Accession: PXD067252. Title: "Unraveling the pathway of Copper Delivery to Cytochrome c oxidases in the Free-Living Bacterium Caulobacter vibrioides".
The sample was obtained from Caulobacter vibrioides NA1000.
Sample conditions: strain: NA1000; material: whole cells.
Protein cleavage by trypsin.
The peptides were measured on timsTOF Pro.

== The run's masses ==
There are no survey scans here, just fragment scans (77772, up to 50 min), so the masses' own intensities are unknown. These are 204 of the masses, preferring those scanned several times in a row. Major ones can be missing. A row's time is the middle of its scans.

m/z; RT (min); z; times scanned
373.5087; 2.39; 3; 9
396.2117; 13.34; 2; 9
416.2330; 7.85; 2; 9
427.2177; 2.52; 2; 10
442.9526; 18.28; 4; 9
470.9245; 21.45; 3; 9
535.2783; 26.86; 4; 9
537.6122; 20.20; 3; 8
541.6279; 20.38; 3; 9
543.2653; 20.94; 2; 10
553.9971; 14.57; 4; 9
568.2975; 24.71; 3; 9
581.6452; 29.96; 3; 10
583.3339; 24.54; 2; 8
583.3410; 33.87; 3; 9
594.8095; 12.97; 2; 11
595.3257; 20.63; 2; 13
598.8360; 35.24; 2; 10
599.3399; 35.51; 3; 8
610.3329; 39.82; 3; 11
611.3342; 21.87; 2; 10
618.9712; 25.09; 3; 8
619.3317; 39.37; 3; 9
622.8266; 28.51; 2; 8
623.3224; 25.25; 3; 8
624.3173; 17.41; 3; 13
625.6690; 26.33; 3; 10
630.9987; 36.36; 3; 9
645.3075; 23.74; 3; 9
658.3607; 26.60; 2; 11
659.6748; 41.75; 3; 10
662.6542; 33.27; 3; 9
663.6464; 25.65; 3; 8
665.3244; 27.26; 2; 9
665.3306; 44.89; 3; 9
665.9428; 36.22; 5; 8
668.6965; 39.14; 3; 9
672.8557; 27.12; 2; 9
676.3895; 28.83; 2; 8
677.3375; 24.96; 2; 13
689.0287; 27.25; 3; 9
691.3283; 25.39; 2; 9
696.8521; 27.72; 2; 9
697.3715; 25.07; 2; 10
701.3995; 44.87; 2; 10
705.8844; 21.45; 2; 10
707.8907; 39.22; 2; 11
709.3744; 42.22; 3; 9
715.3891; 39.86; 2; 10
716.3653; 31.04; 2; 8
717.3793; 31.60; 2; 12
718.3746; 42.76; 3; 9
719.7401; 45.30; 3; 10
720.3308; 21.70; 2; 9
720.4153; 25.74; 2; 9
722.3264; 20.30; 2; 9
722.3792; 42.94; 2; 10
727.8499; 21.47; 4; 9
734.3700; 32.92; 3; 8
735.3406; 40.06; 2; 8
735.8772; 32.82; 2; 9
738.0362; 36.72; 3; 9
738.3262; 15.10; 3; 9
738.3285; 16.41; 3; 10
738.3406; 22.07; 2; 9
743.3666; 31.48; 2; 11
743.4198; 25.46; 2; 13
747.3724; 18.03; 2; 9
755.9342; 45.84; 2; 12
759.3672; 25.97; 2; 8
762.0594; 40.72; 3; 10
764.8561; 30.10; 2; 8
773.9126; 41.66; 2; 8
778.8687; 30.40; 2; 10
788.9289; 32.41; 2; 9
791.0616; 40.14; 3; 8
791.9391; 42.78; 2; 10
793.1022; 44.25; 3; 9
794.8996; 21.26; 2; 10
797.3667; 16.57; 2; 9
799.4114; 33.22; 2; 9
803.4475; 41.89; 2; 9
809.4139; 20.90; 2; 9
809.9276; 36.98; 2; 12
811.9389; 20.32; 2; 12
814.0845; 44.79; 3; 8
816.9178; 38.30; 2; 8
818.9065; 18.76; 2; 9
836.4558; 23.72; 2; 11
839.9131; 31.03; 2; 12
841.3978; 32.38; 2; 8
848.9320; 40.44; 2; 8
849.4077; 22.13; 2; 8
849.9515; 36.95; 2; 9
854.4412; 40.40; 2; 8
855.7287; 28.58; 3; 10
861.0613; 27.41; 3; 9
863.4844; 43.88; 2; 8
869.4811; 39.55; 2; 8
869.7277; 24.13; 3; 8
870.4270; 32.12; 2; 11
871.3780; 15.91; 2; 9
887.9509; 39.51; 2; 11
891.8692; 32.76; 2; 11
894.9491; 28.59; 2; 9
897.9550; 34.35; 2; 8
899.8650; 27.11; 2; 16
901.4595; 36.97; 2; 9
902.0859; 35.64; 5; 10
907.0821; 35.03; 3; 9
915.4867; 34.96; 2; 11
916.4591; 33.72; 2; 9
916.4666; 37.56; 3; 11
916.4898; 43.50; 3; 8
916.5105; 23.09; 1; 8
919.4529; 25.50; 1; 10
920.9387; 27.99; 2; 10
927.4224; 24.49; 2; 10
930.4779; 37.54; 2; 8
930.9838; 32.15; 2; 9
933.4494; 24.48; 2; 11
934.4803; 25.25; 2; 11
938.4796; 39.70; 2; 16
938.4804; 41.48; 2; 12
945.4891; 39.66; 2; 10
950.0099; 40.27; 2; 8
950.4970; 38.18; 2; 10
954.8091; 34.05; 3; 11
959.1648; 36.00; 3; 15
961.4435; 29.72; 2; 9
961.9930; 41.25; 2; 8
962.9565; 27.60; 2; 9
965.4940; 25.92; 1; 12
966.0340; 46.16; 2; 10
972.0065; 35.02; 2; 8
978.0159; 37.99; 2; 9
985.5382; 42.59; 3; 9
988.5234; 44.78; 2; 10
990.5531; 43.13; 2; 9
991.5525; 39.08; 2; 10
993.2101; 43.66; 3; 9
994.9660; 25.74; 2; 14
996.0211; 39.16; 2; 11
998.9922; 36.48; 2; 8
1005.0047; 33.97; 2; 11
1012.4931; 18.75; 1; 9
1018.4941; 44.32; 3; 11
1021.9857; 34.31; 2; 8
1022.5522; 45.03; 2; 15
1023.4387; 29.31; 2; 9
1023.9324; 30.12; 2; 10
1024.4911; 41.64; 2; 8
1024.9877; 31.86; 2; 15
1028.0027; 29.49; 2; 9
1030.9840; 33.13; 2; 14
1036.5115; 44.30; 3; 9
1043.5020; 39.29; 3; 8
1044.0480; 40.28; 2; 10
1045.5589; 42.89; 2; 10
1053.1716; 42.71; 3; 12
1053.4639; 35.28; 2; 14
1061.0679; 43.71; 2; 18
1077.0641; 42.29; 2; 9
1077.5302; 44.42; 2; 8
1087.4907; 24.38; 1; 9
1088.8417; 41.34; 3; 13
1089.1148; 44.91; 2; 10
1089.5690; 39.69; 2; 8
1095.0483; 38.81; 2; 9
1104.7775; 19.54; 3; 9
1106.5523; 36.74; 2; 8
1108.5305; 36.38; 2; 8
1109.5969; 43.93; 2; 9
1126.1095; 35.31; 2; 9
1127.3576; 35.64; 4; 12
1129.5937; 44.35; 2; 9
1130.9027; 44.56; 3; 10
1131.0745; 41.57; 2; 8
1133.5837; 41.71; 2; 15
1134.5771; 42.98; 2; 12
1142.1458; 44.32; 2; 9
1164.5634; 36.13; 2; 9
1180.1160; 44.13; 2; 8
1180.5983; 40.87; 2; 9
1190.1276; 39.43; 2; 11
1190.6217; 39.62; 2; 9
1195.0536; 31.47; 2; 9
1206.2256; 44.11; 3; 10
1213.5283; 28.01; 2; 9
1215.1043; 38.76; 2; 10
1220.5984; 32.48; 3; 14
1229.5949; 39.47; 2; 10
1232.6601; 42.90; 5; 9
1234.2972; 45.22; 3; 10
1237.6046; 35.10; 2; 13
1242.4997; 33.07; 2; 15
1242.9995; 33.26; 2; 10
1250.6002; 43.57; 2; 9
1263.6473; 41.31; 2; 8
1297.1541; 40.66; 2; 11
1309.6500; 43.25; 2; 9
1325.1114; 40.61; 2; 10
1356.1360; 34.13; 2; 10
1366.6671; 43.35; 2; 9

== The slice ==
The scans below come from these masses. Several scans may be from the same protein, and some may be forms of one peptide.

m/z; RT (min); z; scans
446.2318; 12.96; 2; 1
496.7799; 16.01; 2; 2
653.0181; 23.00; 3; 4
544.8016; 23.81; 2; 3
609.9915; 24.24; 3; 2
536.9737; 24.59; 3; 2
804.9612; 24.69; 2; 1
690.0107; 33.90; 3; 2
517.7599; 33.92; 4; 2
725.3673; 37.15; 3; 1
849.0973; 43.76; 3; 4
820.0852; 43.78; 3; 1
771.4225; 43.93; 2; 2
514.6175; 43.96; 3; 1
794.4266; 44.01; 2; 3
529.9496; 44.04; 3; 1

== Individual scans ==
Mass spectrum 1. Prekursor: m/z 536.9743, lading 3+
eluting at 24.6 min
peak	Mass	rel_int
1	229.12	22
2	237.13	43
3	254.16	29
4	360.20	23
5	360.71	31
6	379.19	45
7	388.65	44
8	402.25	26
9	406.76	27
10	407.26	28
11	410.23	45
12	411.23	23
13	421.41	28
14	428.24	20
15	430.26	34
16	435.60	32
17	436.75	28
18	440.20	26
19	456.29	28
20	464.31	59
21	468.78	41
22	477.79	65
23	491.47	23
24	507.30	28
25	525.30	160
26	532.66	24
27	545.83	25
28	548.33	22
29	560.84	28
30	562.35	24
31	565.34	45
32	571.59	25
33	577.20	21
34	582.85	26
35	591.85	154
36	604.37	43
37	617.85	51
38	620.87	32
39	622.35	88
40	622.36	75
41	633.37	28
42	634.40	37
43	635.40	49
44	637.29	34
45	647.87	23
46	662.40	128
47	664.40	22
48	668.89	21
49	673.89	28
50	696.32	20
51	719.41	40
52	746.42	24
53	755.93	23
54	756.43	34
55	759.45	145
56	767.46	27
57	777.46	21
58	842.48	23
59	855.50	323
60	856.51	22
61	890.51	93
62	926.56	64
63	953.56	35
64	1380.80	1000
Leading candidate: VEPTPRPIPPPPPSK
Confidence: 90%
Source protein: DNA topoisomerase 4 subunit B (parE, O54479)
Fragment ions: {"y5": 525.30, "y6": 622.36, "y7": 719.41, "y11^2+": 591.85, "y13": 1380.80, "b2": 229.12, "b8": 890.51, "y4-18": 410.23, "y4-17": 411.23, "y5-18": 507.30, "y11-18^2+": 582.85, "y12-18^2+": 633.37, "y14-18^2+": 746.42, "b8-18^2+": 436.75, "internal-PPPS": 379.19, "internal-PTPRPI": 662.40}

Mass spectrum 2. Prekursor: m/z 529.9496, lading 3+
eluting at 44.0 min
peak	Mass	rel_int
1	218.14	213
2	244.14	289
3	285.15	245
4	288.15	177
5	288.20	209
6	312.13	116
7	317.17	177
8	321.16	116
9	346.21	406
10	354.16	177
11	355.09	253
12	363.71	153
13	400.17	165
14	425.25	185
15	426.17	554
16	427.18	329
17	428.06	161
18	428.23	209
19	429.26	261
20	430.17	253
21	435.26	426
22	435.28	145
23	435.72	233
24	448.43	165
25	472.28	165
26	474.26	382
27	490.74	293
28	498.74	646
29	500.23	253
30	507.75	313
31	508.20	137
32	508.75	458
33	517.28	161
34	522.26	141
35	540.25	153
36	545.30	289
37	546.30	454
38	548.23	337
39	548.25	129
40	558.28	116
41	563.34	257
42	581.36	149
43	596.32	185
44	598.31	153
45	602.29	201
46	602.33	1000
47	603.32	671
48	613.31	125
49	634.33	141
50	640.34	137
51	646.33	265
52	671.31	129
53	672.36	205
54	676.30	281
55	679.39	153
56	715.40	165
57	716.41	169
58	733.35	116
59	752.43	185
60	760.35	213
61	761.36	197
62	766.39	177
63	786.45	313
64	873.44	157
Leading candidate: ELSDLMLALGAQAGAK
Confidence: 90%
Source protein: DNA topoisomerase 4 subunit B (parE, O54479)
Fragment ions: {"y4": 346.21, "y5": 474.26, "y6": 545.30, "y7": 602.33, "y8": 715.40, "y9": 786.45, "b5": 558.28, "b8": 873.44, "b4-18": 427.18, "b6-18": 671.31}

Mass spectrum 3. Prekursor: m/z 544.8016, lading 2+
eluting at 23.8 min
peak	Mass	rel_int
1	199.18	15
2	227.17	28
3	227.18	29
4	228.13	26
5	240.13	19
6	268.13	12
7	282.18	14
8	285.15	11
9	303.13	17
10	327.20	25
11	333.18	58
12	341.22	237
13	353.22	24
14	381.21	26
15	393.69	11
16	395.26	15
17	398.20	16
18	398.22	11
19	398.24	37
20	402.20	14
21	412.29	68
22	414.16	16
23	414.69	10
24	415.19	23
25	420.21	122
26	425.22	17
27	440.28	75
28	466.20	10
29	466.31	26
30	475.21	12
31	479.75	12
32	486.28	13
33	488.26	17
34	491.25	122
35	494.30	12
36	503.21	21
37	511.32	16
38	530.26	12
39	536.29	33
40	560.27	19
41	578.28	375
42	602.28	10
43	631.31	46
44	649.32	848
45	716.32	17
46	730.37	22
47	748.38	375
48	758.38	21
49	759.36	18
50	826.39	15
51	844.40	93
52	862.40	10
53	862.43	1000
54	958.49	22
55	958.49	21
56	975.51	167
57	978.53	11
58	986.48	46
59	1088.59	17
Leading candidate: ILNVASASGEK
Confidence: 99%
Source protein: DNA topoisomerase 4 subunit B (parE, O54479)
Fragment ions: {"y3": 333.18, "y4": 420.21, "y5": 491.25, "y6": 578.28, "y7": 649.32, "y8": 748.38, "y9": 862.43, "y10": 975.51, "y10^2+": 488.26, "b2": 227.18, "b3": 341.22, "b4": 440.28, "b5": 511.32, "y4-18": 402.20, "y6-18": 560.27, "y7-18": 631.31, "y8-18": 730.37, "y10-17": 958.49, "y10-17^2+": 479.75, "b5-17": 494.30, "a2": 199.18, "a4": 412.29, "p-17^2+": 536.29, "internal-LN": 228.13, "internal-NVA": 285.15, "internal-LNV": 327.20, "internal-LNVA": 398.24}

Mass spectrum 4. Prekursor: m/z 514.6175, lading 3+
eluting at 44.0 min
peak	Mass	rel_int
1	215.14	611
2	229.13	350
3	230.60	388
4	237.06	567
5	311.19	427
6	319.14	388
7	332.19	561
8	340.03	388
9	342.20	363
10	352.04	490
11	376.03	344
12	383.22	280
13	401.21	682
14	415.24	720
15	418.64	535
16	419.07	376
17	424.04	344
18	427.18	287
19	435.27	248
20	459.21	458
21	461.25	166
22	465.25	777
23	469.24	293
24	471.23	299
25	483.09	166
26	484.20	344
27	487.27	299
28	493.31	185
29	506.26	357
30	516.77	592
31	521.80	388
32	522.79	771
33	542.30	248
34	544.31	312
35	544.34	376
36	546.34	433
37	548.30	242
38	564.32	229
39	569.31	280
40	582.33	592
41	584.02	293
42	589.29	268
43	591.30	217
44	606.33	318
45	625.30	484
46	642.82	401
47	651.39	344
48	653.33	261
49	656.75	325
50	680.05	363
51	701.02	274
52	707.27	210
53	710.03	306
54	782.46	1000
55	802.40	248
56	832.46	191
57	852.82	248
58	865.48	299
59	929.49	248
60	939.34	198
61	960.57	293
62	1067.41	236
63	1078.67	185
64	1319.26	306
Leading candidate: SALEVIM[+15.9949]TVLHAGGK
Confidence: 90%
Source protein: DNA topoisomerase 4 subunit B (parE, O54479)
Fragment ions: {"y4": 332.19, "y6": 582.33, "y8": 782.46, "y9": 929.49, "y9^2+": 465.25, "y10^2+": 521.80, "b4": 401.21, "y8-17^2+": 383.22}

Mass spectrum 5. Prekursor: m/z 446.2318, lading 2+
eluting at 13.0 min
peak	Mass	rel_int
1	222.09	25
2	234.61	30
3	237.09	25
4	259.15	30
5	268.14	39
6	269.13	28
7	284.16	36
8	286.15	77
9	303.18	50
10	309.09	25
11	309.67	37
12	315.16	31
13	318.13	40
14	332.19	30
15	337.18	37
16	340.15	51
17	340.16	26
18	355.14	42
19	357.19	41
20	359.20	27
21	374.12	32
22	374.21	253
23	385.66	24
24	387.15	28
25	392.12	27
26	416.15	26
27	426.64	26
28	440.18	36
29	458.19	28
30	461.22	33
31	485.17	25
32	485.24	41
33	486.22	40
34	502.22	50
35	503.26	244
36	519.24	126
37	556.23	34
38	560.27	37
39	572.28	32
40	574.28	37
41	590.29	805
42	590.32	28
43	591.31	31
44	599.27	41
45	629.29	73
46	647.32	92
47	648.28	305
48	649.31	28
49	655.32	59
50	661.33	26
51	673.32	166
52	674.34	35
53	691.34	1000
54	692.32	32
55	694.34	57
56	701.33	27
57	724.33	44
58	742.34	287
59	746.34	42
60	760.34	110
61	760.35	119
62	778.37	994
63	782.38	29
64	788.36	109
Leading candidate: LSTSEAQR
Confidence: 99%
Source protein: DNA topoisomerase 4 subunit B (parE, O54479)
Fragment ions: {"y2": 303.18, "y3": 374.21, "y4": 503.26, "y5": 590.29, "y6": 691.34, "y7": 778.37, "y2-17": 286.15, "y3-17": 357.19, "y4-18": 485.24, "y4-17": 486.22, "y5-18": 572.28, "y6-18": 673.32, "y7-18": 760.35, "b3-18": 284.16, "internal-TSE": 318.13}

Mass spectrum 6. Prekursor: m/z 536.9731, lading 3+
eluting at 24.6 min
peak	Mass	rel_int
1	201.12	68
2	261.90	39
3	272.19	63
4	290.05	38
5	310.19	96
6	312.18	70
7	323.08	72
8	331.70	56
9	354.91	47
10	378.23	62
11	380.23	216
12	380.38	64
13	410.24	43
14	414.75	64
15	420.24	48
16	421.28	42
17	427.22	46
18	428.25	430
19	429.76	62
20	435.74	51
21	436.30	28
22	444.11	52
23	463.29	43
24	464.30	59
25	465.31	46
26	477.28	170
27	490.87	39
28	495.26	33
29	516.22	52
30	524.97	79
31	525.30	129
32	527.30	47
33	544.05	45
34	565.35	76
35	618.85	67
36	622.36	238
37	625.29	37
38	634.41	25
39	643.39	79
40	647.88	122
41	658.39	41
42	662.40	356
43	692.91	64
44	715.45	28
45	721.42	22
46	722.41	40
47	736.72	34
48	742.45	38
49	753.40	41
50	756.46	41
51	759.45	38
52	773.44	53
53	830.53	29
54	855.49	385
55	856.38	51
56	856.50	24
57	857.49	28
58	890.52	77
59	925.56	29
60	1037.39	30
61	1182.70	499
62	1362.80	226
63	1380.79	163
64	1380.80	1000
Same precursor as scan 1 and at about the same time. Recurring here: that scan's b8, y5, y6 and y13.
Leading candidate: VEPTPRPIPPPPPSK
Confidence: 90%
Source protein: DNA topoisomerase 4 subunit B (parE, O54479)
Fragment ions: {"y4": 428.25, "y5": 525.30, "y6": 622.36, "y11": 1182.70, "y13": 1380.80, "b4": 427.22, "b8": 890.52, "y4-18": 410.24, "y13-18": 1362.80, "a2": 201.12, "internal-PRPI": 464.30, "internal-PTPRPI": 662.40}

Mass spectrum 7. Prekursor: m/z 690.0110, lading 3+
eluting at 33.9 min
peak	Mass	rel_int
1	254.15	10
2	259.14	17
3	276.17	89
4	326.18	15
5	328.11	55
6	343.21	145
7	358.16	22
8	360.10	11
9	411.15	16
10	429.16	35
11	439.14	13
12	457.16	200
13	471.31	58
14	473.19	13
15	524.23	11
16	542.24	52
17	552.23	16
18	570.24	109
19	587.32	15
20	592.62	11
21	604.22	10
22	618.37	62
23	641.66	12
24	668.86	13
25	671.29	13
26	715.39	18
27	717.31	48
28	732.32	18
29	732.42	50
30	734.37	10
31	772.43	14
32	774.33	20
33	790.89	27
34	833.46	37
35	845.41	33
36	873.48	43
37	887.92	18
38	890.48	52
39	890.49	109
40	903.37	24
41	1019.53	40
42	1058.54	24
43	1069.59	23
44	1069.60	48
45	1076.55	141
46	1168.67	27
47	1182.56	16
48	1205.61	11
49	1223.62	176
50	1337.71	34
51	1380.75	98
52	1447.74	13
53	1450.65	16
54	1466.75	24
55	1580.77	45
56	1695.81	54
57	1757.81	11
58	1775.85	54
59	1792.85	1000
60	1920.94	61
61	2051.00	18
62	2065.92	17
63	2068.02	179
Leading candidate: FKPDDEIFGEGTNFKPAR
Confidence: 99%
Source protein: DNA topoisomerase 4 subunit B (parE, O54479)
Fragment ions: {"y3": 343.21, "y4": 471.31, "y5": 618.37, "y6": 732.42, "y7": 833.46, "y8": 890.49, "y9": 1019.53, "y10": 1076.55, "y11": 1223.62, "y12^2+": 668.86, "y14": 1580.77, "y14^2+": 790.89, "y15": 1695.81, "y16": 1792.85, "y17": 1920.94, "b2": 276.17, "b6": 732.32, "b7": 845.41, "b13": 1450.65, "y3-17": 326.18, "y6-17": 715.39, "y10-18": 1058.54, "y11-18": 1205.61, "y13-18": 1447.74, "y16-18^2+": 887.92, "b2-17": 259.14, "p": 2068.02, "internal-PDD": 328.11, "internal-DEI": 358.16, "internal-DDE": 360.10, "internal-PDDE": 457.16, "internal-DDEI": 473.19, "internal-PDDEI": 570.24, "internal-PDDEIF": 717.31}

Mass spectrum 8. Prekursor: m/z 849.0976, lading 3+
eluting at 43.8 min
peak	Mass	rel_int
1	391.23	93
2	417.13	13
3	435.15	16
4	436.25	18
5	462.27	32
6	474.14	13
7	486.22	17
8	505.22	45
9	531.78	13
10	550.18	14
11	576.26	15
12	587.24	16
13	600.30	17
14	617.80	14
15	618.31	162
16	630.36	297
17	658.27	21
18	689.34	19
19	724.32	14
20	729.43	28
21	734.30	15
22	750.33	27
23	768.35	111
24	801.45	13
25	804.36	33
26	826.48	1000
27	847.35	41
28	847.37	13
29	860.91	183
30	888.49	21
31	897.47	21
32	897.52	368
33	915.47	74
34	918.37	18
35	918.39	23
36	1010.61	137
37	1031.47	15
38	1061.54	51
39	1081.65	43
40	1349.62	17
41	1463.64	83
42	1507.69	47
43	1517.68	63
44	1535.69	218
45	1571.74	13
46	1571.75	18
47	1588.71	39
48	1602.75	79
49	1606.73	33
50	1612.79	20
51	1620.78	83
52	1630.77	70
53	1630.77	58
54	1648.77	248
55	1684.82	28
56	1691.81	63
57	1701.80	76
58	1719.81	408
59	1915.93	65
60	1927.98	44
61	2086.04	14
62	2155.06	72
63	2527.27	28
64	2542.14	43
Leading candidate: SSSDKIPSLFGDDDALAPVPAAPFK
Confidence: 99%
Source protein: DNA topoisomerase 4 subunit B (parE, O54479)
Fragment ions: {"y3": 391.23, "y4": 462.27, "y6": 630.36, "y7": 729.43, "y8": 826.48, "y9": 897.52, "y10": 1010.61, "y11": 1081.65, "y19": 1927.98, "b5": 505.22, "b6": 618.31, "b9": 915.47, "b10^2+": 531.78, "b12^2+": 617.80, "b13": 1349.62, "b15": 1535.69, "b15^2+": 768.35, "b16": 1648.77, "b17": 1719.81, "b19": 1915.93, "b22": 2155.06, "y16-18": 1612.79, "b6-18": 600.30, "b9-18": 897.47, "b14-17^2+": 724.32, "b15-18": 1517.68, "b16-18": 1630.77, "b17-18": 1701.80, "a15": 1507.69, "a16": 1620.78, "a17": 1691.81, "internal-DDDA": 417.13, "internal-FGDD": 435.15, "internal-PVPAA": 436.25}

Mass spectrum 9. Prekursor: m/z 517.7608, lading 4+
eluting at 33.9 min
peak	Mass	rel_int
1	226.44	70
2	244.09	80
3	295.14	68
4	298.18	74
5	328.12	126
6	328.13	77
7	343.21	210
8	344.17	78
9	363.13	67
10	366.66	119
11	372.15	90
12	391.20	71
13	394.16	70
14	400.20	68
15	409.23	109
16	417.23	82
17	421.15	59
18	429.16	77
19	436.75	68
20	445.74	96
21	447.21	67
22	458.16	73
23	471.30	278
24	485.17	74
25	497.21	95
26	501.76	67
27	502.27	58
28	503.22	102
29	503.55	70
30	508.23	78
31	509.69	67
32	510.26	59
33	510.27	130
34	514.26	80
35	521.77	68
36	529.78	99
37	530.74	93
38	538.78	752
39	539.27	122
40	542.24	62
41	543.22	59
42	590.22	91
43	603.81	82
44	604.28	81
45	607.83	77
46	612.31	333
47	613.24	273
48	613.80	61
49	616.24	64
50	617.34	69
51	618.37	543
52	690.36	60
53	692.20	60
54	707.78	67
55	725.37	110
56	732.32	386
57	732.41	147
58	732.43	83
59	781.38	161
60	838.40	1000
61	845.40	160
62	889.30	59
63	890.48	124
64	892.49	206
The same neutral mass as scan 7, in a different charge state and at about the same time. The peaks in common include scan 7's b6, b7, y3, y4, y5, y6 and y8.
Leading candidate: FKPDDEIFGEGTNFKPAR
Confidence: 99%
Source protein: DNA topoisomerase 4 subunit B (parE, O54479)
Fragment ions: {"y3": 343.21, "y4": 471.30, "y5": 618.37, "y6": 732.41, "y7^2+": 417.23, "y8": 890.48, "y8^2+": 445.74, "y10^2+": 538.78, "y11^2+": 612.31, "b6": 732.32, "b6^2+": 366.66, "b7": 845.40, "y9-17^2+": 501.76, "internal-GEG": 244.09}

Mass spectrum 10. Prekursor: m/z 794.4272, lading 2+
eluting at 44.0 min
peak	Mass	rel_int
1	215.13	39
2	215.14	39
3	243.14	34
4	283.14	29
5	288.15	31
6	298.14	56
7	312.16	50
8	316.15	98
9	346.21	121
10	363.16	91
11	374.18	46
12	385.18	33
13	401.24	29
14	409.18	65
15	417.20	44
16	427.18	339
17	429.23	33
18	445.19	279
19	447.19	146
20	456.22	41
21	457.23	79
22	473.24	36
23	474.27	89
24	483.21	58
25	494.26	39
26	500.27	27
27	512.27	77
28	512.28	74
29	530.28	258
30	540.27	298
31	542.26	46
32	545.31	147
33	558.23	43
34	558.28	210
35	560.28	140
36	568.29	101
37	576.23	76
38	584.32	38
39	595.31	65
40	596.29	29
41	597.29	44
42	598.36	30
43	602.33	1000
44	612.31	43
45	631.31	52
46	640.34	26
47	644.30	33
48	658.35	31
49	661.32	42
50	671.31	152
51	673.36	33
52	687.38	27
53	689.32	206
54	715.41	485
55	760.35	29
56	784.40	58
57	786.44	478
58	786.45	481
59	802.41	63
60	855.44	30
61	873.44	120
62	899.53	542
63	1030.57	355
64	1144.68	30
The same neutral mass as scan 2, in a different charge state and at about the same time. Shared peaks include scan 2's b5, b8, y4, y5, y6, y7, y8 and y9.
Leading candidate: ELSDLMLALGAQAGAK
Confidence: 99%
Source protein: DNA topoisomerase 4 subunit B (parE, O54479)
Fragment ions: {"y4": 346.21, "y5": 474.27, "y6": 545.31, "y7": 602.33, "y8": 715.41, "y9": 786.45, "y10": 899.53, "y11": 1030.57, "y14^2+": 673.36, "b2": 243.14, "b4": 445.19, "b5": 558.28, "b6": 689.32, "b7": 802.41, "b8": 873.44, "b3-18": 312.16, "b4-18": 427.18, "b5-18": 540.27, "b6-18": 671.31, "b7-18": 784.40, "b8-18": 855.44, "a2": 215.14, "a4": 417.20, "a5": 530.28, "a6": 661.32, "internal-LSD-18": 298.14, "internal-LSD": 316.15, "internal-DLML": 473.24}

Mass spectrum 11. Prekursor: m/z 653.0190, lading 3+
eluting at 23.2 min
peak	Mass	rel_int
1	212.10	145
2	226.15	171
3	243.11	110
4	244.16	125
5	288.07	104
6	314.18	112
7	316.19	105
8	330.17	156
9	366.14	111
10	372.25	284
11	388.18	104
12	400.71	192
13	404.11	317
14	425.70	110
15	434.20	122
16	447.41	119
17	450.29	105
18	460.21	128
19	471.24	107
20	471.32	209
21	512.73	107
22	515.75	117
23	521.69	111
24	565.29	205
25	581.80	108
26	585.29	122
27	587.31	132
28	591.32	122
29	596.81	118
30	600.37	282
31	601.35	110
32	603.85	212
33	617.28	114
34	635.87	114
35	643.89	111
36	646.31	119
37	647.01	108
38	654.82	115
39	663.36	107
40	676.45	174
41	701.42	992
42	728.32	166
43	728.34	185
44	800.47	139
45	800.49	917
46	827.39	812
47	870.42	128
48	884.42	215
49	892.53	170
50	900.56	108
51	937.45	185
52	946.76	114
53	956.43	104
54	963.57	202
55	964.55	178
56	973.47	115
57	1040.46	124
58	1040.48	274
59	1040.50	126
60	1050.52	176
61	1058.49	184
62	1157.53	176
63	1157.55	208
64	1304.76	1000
Leading candidate: KQGGQGN[+0.9840]GVGSSVVTEVKPK
Confidence: 80%
Lower-ranked matches: KQGGQ[+0.9840]GNGVGSSVVTEVKPK (prob. 10%); KQ[+0.9840]GGQGNGVGSSVVTEVKPK (prob. 10%)
The peaks do not settle the modification site.
Source protein: ATP-dependent Clp protease adapter protein ClpS (clpS, B8GZM8)
Fragment ions under the best match: {"y2": 244.16, "y3": 372.25, "y4": 471.32, "y5": 600.37, "y6": 701.42, "y7": 800.49, "y8^2+": 450.29, "b8": 728.32, "b9": 827.39, "b10": 884.42, "b12": 1058.49, "b13": 1157.55, "y2-18": 226.15, "b10-17^2+": 434.20, "b12-18": 1040.48, "p-18^3+": 647.01, "internal-QGG": 243.11, "internal-VTE": 330.17}

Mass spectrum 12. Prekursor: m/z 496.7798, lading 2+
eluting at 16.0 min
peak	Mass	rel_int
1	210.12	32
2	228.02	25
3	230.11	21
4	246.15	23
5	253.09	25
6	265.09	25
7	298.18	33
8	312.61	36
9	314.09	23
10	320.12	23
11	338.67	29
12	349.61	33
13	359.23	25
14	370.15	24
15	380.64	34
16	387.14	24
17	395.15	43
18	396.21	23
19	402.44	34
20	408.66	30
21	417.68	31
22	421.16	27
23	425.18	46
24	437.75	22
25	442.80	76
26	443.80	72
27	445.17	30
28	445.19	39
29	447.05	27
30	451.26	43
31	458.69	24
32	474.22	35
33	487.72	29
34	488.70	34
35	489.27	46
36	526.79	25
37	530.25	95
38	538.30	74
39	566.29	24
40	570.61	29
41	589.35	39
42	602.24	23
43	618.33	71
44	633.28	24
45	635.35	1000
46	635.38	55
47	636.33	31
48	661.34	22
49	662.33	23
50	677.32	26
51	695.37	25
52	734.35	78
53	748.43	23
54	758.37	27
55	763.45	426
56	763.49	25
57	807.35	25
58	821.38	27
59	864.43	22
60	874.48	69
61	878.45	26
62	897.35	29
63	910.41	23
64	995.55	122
Leading candidate: TQKPSLYR
Confidence: 99%
Source protein: ATP-dependent Clp protease adapter protein ClpS (clpS, B8GZM8)
Fragment ions: {"y3": 451.26, "y4": 538.30, "y5": 635.35, "y6": 763.45, "b2": 230.11, "y5-17": 618.33, "y7-17": 874.48, "y7-17^2+": 437.75, "internal-PSL": 298.18}

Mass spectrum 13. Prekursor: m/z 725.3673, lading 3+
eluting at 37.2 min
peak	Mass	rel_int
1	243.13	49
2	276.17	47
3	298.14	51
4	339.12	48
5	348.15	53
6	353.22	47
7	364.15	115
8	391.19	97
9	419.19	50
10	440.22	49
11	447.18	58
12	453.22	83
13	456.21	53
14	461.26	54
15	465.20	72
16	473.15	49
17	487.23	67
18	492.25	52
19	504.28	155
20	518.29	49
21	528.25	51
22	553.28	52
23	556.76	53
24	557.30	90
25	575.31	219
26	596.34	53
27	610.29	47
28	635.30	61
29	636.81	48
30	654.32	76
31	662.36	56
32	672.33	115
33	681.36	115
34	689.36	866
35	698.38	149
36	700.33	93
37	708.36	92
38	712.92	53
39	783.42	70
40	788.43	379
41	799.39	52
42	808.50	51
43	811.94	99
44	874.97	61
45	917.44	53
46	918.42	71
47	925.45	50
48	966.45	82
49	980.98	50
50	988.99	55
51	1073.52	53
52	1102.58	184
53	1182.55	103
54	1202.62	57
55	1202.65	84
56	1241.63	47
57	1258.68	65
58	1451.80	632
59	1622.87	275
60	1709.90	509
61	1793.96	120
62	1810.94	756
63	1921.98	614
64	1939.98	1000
Leading candidate: AYETSGGLHGVGASVVNALSER
Confidence: 99%
Source protein: DNA topoisomerase 4 subunit B (parE, O54479)
Fragment ions: {"y3": 391.19, "y4": 504.28, "y5": 575.31, "y6": 689.36, "y7": 788.43, "y11": 1102.58, "y13": 1258.68, "y14^2+": 698.38, "y16^2+": 783.42, "y17": 1622.87, "y17^2+": 811.94, "y18": 1709.90, "y19": 1810.94, "y20": 1939.98, "b3": 364.15, "b4": 465.20, "b10^2+": 487.23, "y5-18": 557.30, "y6-17": 672.33, "y13-17": 1241.63, "y20-18": 1921.98, "b4-18": 447.18, "b13-18": 1182.55, "b14-18^2+": 635.30}

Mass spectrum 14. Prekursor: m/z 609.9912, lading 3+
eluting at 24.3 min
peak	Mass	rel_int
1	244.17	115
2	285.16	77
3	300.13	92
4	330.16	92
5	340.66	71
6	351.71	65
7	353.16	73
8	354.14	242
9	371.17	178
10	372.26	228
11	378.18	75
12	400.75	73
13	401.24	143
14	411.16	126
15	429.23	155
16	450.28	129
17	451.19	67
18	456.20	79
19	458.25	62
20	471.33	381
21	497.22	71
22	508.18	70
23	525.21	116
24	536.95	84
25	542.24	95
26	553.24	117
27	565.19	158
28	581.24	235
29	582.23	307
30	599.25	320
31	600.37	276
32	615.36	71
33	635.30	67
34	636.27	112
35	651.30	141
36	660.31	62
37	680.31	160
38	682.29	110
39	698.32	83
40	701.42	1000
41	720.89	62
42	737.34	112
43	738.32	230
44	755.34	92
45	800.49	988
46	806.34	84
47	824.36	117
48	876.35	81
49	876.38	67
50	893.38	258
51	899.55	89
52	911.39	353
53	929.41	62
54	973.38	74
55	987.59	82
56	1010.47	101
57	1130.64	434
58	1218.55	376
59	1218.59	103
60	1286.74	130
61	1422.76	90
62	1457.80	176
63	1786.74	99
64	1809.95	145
Leading candidate: QGGQGNGVGSSVVTEVKPK
Confidence: 99%
Source protein: ATP-dependent Clp protease adapter protein ClpS (clpS, B8GZM8)
Fragment ions: {"y2": 244.17, "y3": 372.26, "y4": 471.33, "y5": 600.37, "y6": 701.42, "y7": 800.49, "y7^2+": 400.75, "y8": 899.55, "y8^2+": 450.28, "y11": 1130.64, "y12^2+": 615.36, "y13": 1286.74, "y15": 1457.80, "b4": 371.17, "b6": 542.24, "b7": 599.25, "b8": 698.32, "b9": 755.34, "b11": 929.41, "y15-17^2+": 720.89, "b4-18": 353.16, "b4-17": 354.14, "b5-17": 411.16, "b6-17": 525.21, "b7-18": 581.24, "b7-17": 582.23, "b8-18": 680.31, "b9-18": 737.34, "b9-17": 738.32, "b10-18": 824.36, "b11-18": 911.39, "b12-18": 1010.47, "internal-QGN": 300.13}

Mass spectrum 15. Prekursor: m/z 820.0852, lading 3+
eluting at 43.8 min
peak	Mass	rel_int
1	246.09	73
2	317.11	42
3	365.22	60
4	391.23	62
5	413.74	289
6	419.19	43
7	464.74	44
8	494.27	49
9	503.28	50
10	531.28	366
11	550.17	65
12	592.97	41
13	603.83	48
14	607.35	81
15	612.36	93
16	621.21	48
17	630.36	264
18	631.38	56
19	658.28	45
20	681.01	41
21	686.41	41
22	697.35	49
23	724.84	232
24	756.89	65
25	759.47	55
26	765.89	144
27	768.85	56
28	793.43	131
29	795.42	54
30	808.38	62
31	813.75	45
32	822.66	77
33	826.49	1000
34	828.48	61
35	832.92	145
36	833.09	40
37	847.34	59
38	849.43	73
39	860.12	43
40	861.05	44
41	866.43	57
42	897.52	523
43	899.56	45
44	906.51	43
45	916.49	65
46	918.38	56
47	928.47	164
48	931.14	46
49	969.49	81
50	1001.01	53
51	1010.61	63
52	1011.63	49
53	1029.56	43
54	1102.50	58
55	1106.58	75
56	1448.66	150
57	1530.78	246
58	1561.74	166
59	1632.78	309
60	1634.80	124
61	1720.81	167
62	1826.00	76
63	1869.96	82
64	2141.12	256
Compared with scan 8, the neutral mass is about 87.04 Da lighter. Recurring here: that scan's y3, y6, y8, y9 and y10. Shifted by that mass, divided by the ion's charge: that scan's b6 to 531.28 (b5 here), b15 to 1448.66 (b14 here), b15^2+ to 724.84 (b14^2+ here), b16 to 1561.74 (b15 here), b17 to 1632.78 (b16 here).
Leading candidate: SSDKIPSLFGDDDALAPVPAAPFK
Confidence: 90%
Source protein: DNA topoisomerase 4 subunit B (parE, O54479)
Fragment ions: {"y3": 391.23, "y6": 630.36, "y7^2+": 365.22, "y8": 826.49, "y8^2+": 413.74, "y9": 897.52, "y10": 1010.61, "b5": 531.28, "b14": 1448.66, "b14^2+": 724.84, "b15": 1561.74, "b16": 1632.78, "b7-18": 697.35, "b16-17^2+": 808.38}

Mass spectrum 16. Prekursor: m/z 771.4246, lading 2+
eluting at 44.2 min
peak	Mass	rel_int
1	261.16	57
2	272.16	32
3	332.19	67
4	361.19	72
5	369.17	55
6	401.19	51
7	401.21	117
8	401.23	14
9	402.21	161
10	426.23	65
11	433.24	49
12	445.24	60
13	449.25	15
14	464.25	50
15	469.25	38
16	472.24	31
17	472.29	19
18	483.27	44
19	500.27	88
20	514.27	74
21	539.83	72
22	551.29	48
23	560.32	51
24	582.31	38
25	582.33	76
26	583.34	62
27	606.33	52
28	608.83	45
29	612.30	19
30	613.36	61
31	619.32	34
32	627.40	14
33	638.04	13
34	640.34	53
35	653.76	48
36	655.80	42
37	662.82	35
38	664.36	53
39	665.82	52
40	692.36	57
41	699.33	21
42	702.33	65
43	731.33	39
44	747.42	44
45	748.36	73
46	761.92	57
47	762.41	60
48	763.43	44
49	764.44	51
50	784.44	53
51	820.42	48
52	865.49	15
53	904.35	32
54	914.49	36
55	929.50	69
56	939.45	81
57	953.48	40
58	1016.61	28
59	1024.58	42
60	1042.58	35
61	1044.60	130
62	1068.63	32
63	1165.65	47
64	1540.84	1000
Same neutral mass as scan 4, in a different charge state and at about the same time. Recurring here: scan 4's b4, y4, y6 and y9.
Leading candidate: SALEVIM[+15.9949]TVLHAGGK
Confidence: 99%
Source protein: DNA topoisomerase 4 subunit B (parE, O54479)
Fragment ions: {"y4": 332.19, "y5": 469.25, "y6": 582.33, "y9": 929.50, "y10": 1042.58, "b3": 272.16, "b4": 401.21, "b5": 500.27, "b6": 613.36, "y7-17": 664.36, "y8-18": 764.44, "y9-64": 865.49, "y10-18": 1024.58, "p-18^2+": 762.41}

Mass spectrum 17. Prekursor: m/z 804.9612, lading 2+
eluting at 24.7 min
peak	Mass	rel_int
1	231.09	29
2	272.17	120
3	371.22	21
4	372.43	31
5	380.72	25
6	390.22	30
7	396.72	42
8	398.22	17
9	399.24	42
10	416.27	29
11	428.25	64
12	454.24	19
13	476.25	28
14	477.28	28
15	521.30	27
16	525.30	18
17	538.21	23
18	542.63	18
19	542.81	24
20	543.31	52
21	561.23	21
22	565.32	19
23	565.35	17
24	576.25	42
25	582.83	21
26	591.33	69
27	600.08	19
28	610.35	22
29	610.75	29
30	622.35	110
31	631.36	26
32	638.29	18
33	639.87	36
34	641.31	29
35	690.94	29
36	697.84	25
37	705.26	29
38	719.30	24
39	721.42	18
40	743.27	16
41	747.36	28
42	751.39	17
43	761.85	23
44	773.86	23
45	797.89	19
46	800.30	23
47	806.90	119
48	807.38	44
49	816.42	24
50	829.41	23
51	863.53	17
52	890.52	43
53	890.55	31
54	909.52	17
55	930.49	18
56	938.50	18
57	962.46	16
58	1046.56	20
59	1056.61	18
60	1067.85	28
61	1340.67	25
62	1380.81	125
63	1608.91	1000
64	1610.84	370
The same neutral mass as scan 1, in a different charge state and at about the same time. Recurring here: that scan's b8, y5, y6 and y13.
Leading candidate: VEPTPRPIPPPPPSK
Confidence: 90%
Source protein: DNA topoisomerase 4 subunit B (parE, O54479)
Fragment ions: {"y4": 428.25, "y5": 525.30, "y6": 622.35, "y13": 1380.81, "b8": 890.52, "b10^2+": 542.81, "b11^2+": 591.33, "b12^2+": 639.87, "b11-17^2+": 582.83, "p": 1608.91}

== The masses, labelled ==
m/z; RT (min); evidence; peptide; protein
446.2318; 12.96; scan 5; LSTSEAQR; parE
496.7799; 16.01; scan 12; TQKPSLYR; clpS
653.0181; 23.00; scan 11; KQGGQGN[+0.9840]GVGSSVVTEVKPK (site uncertain); clpS
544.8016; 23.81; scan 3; ILNVASASGEK; parE
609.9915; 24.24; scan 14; QGGQGNGVGSSVVTEVKPK; clpS
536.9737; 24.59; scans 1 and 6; VEPTPRPIPPPPPSK; parE
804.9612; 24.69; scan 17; VEPTPRPIPPPPPSK; parE
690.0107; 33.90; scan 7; FKPDDEIFGEGTNFKPAR; parE
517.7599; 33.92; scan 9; FKPDDEIFGEGTNFKPAR; parE
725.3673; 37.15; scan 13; AYETSGGLHGVGASVVNALSER; parE
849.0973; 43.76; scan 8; SSSDKIPSLFGDDDALAPVPAAPFK; parE
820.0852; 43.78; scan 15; SSDKIPSLFGDDDALAPVPAAPFK; parE
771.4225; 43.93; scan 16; SALEVIM[+15.9949]TVLHAGGK; parE
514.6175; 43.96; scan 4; SALEVIM[+15.9949]TVLHAGGK; parE
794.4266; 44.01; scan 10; ELSDLMLALGAQAGAK; parE
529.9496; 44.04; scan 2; ELSDLMLALGAQAGAK; parE

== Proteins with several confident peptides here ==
- Scans 1, 2, 3, 4, 5, 6, 7, 8, 9, 10, 13, 15, 16 and 17: 9 peptides of DNA topoisomerase 4 subunit B (parE, O54479). These scans cover residues 2-26, 33-47, 139-153, 158-179, 219-236, 400-407, 509-519 and 525-540 of its 695 residues.
- Scans 11, 12 and 14: 3 peptides of ATP-dependent Clp protease adapter protein ClpS (clpS, B8GZM8). These scans cover residues 5-32 of its 109 residues.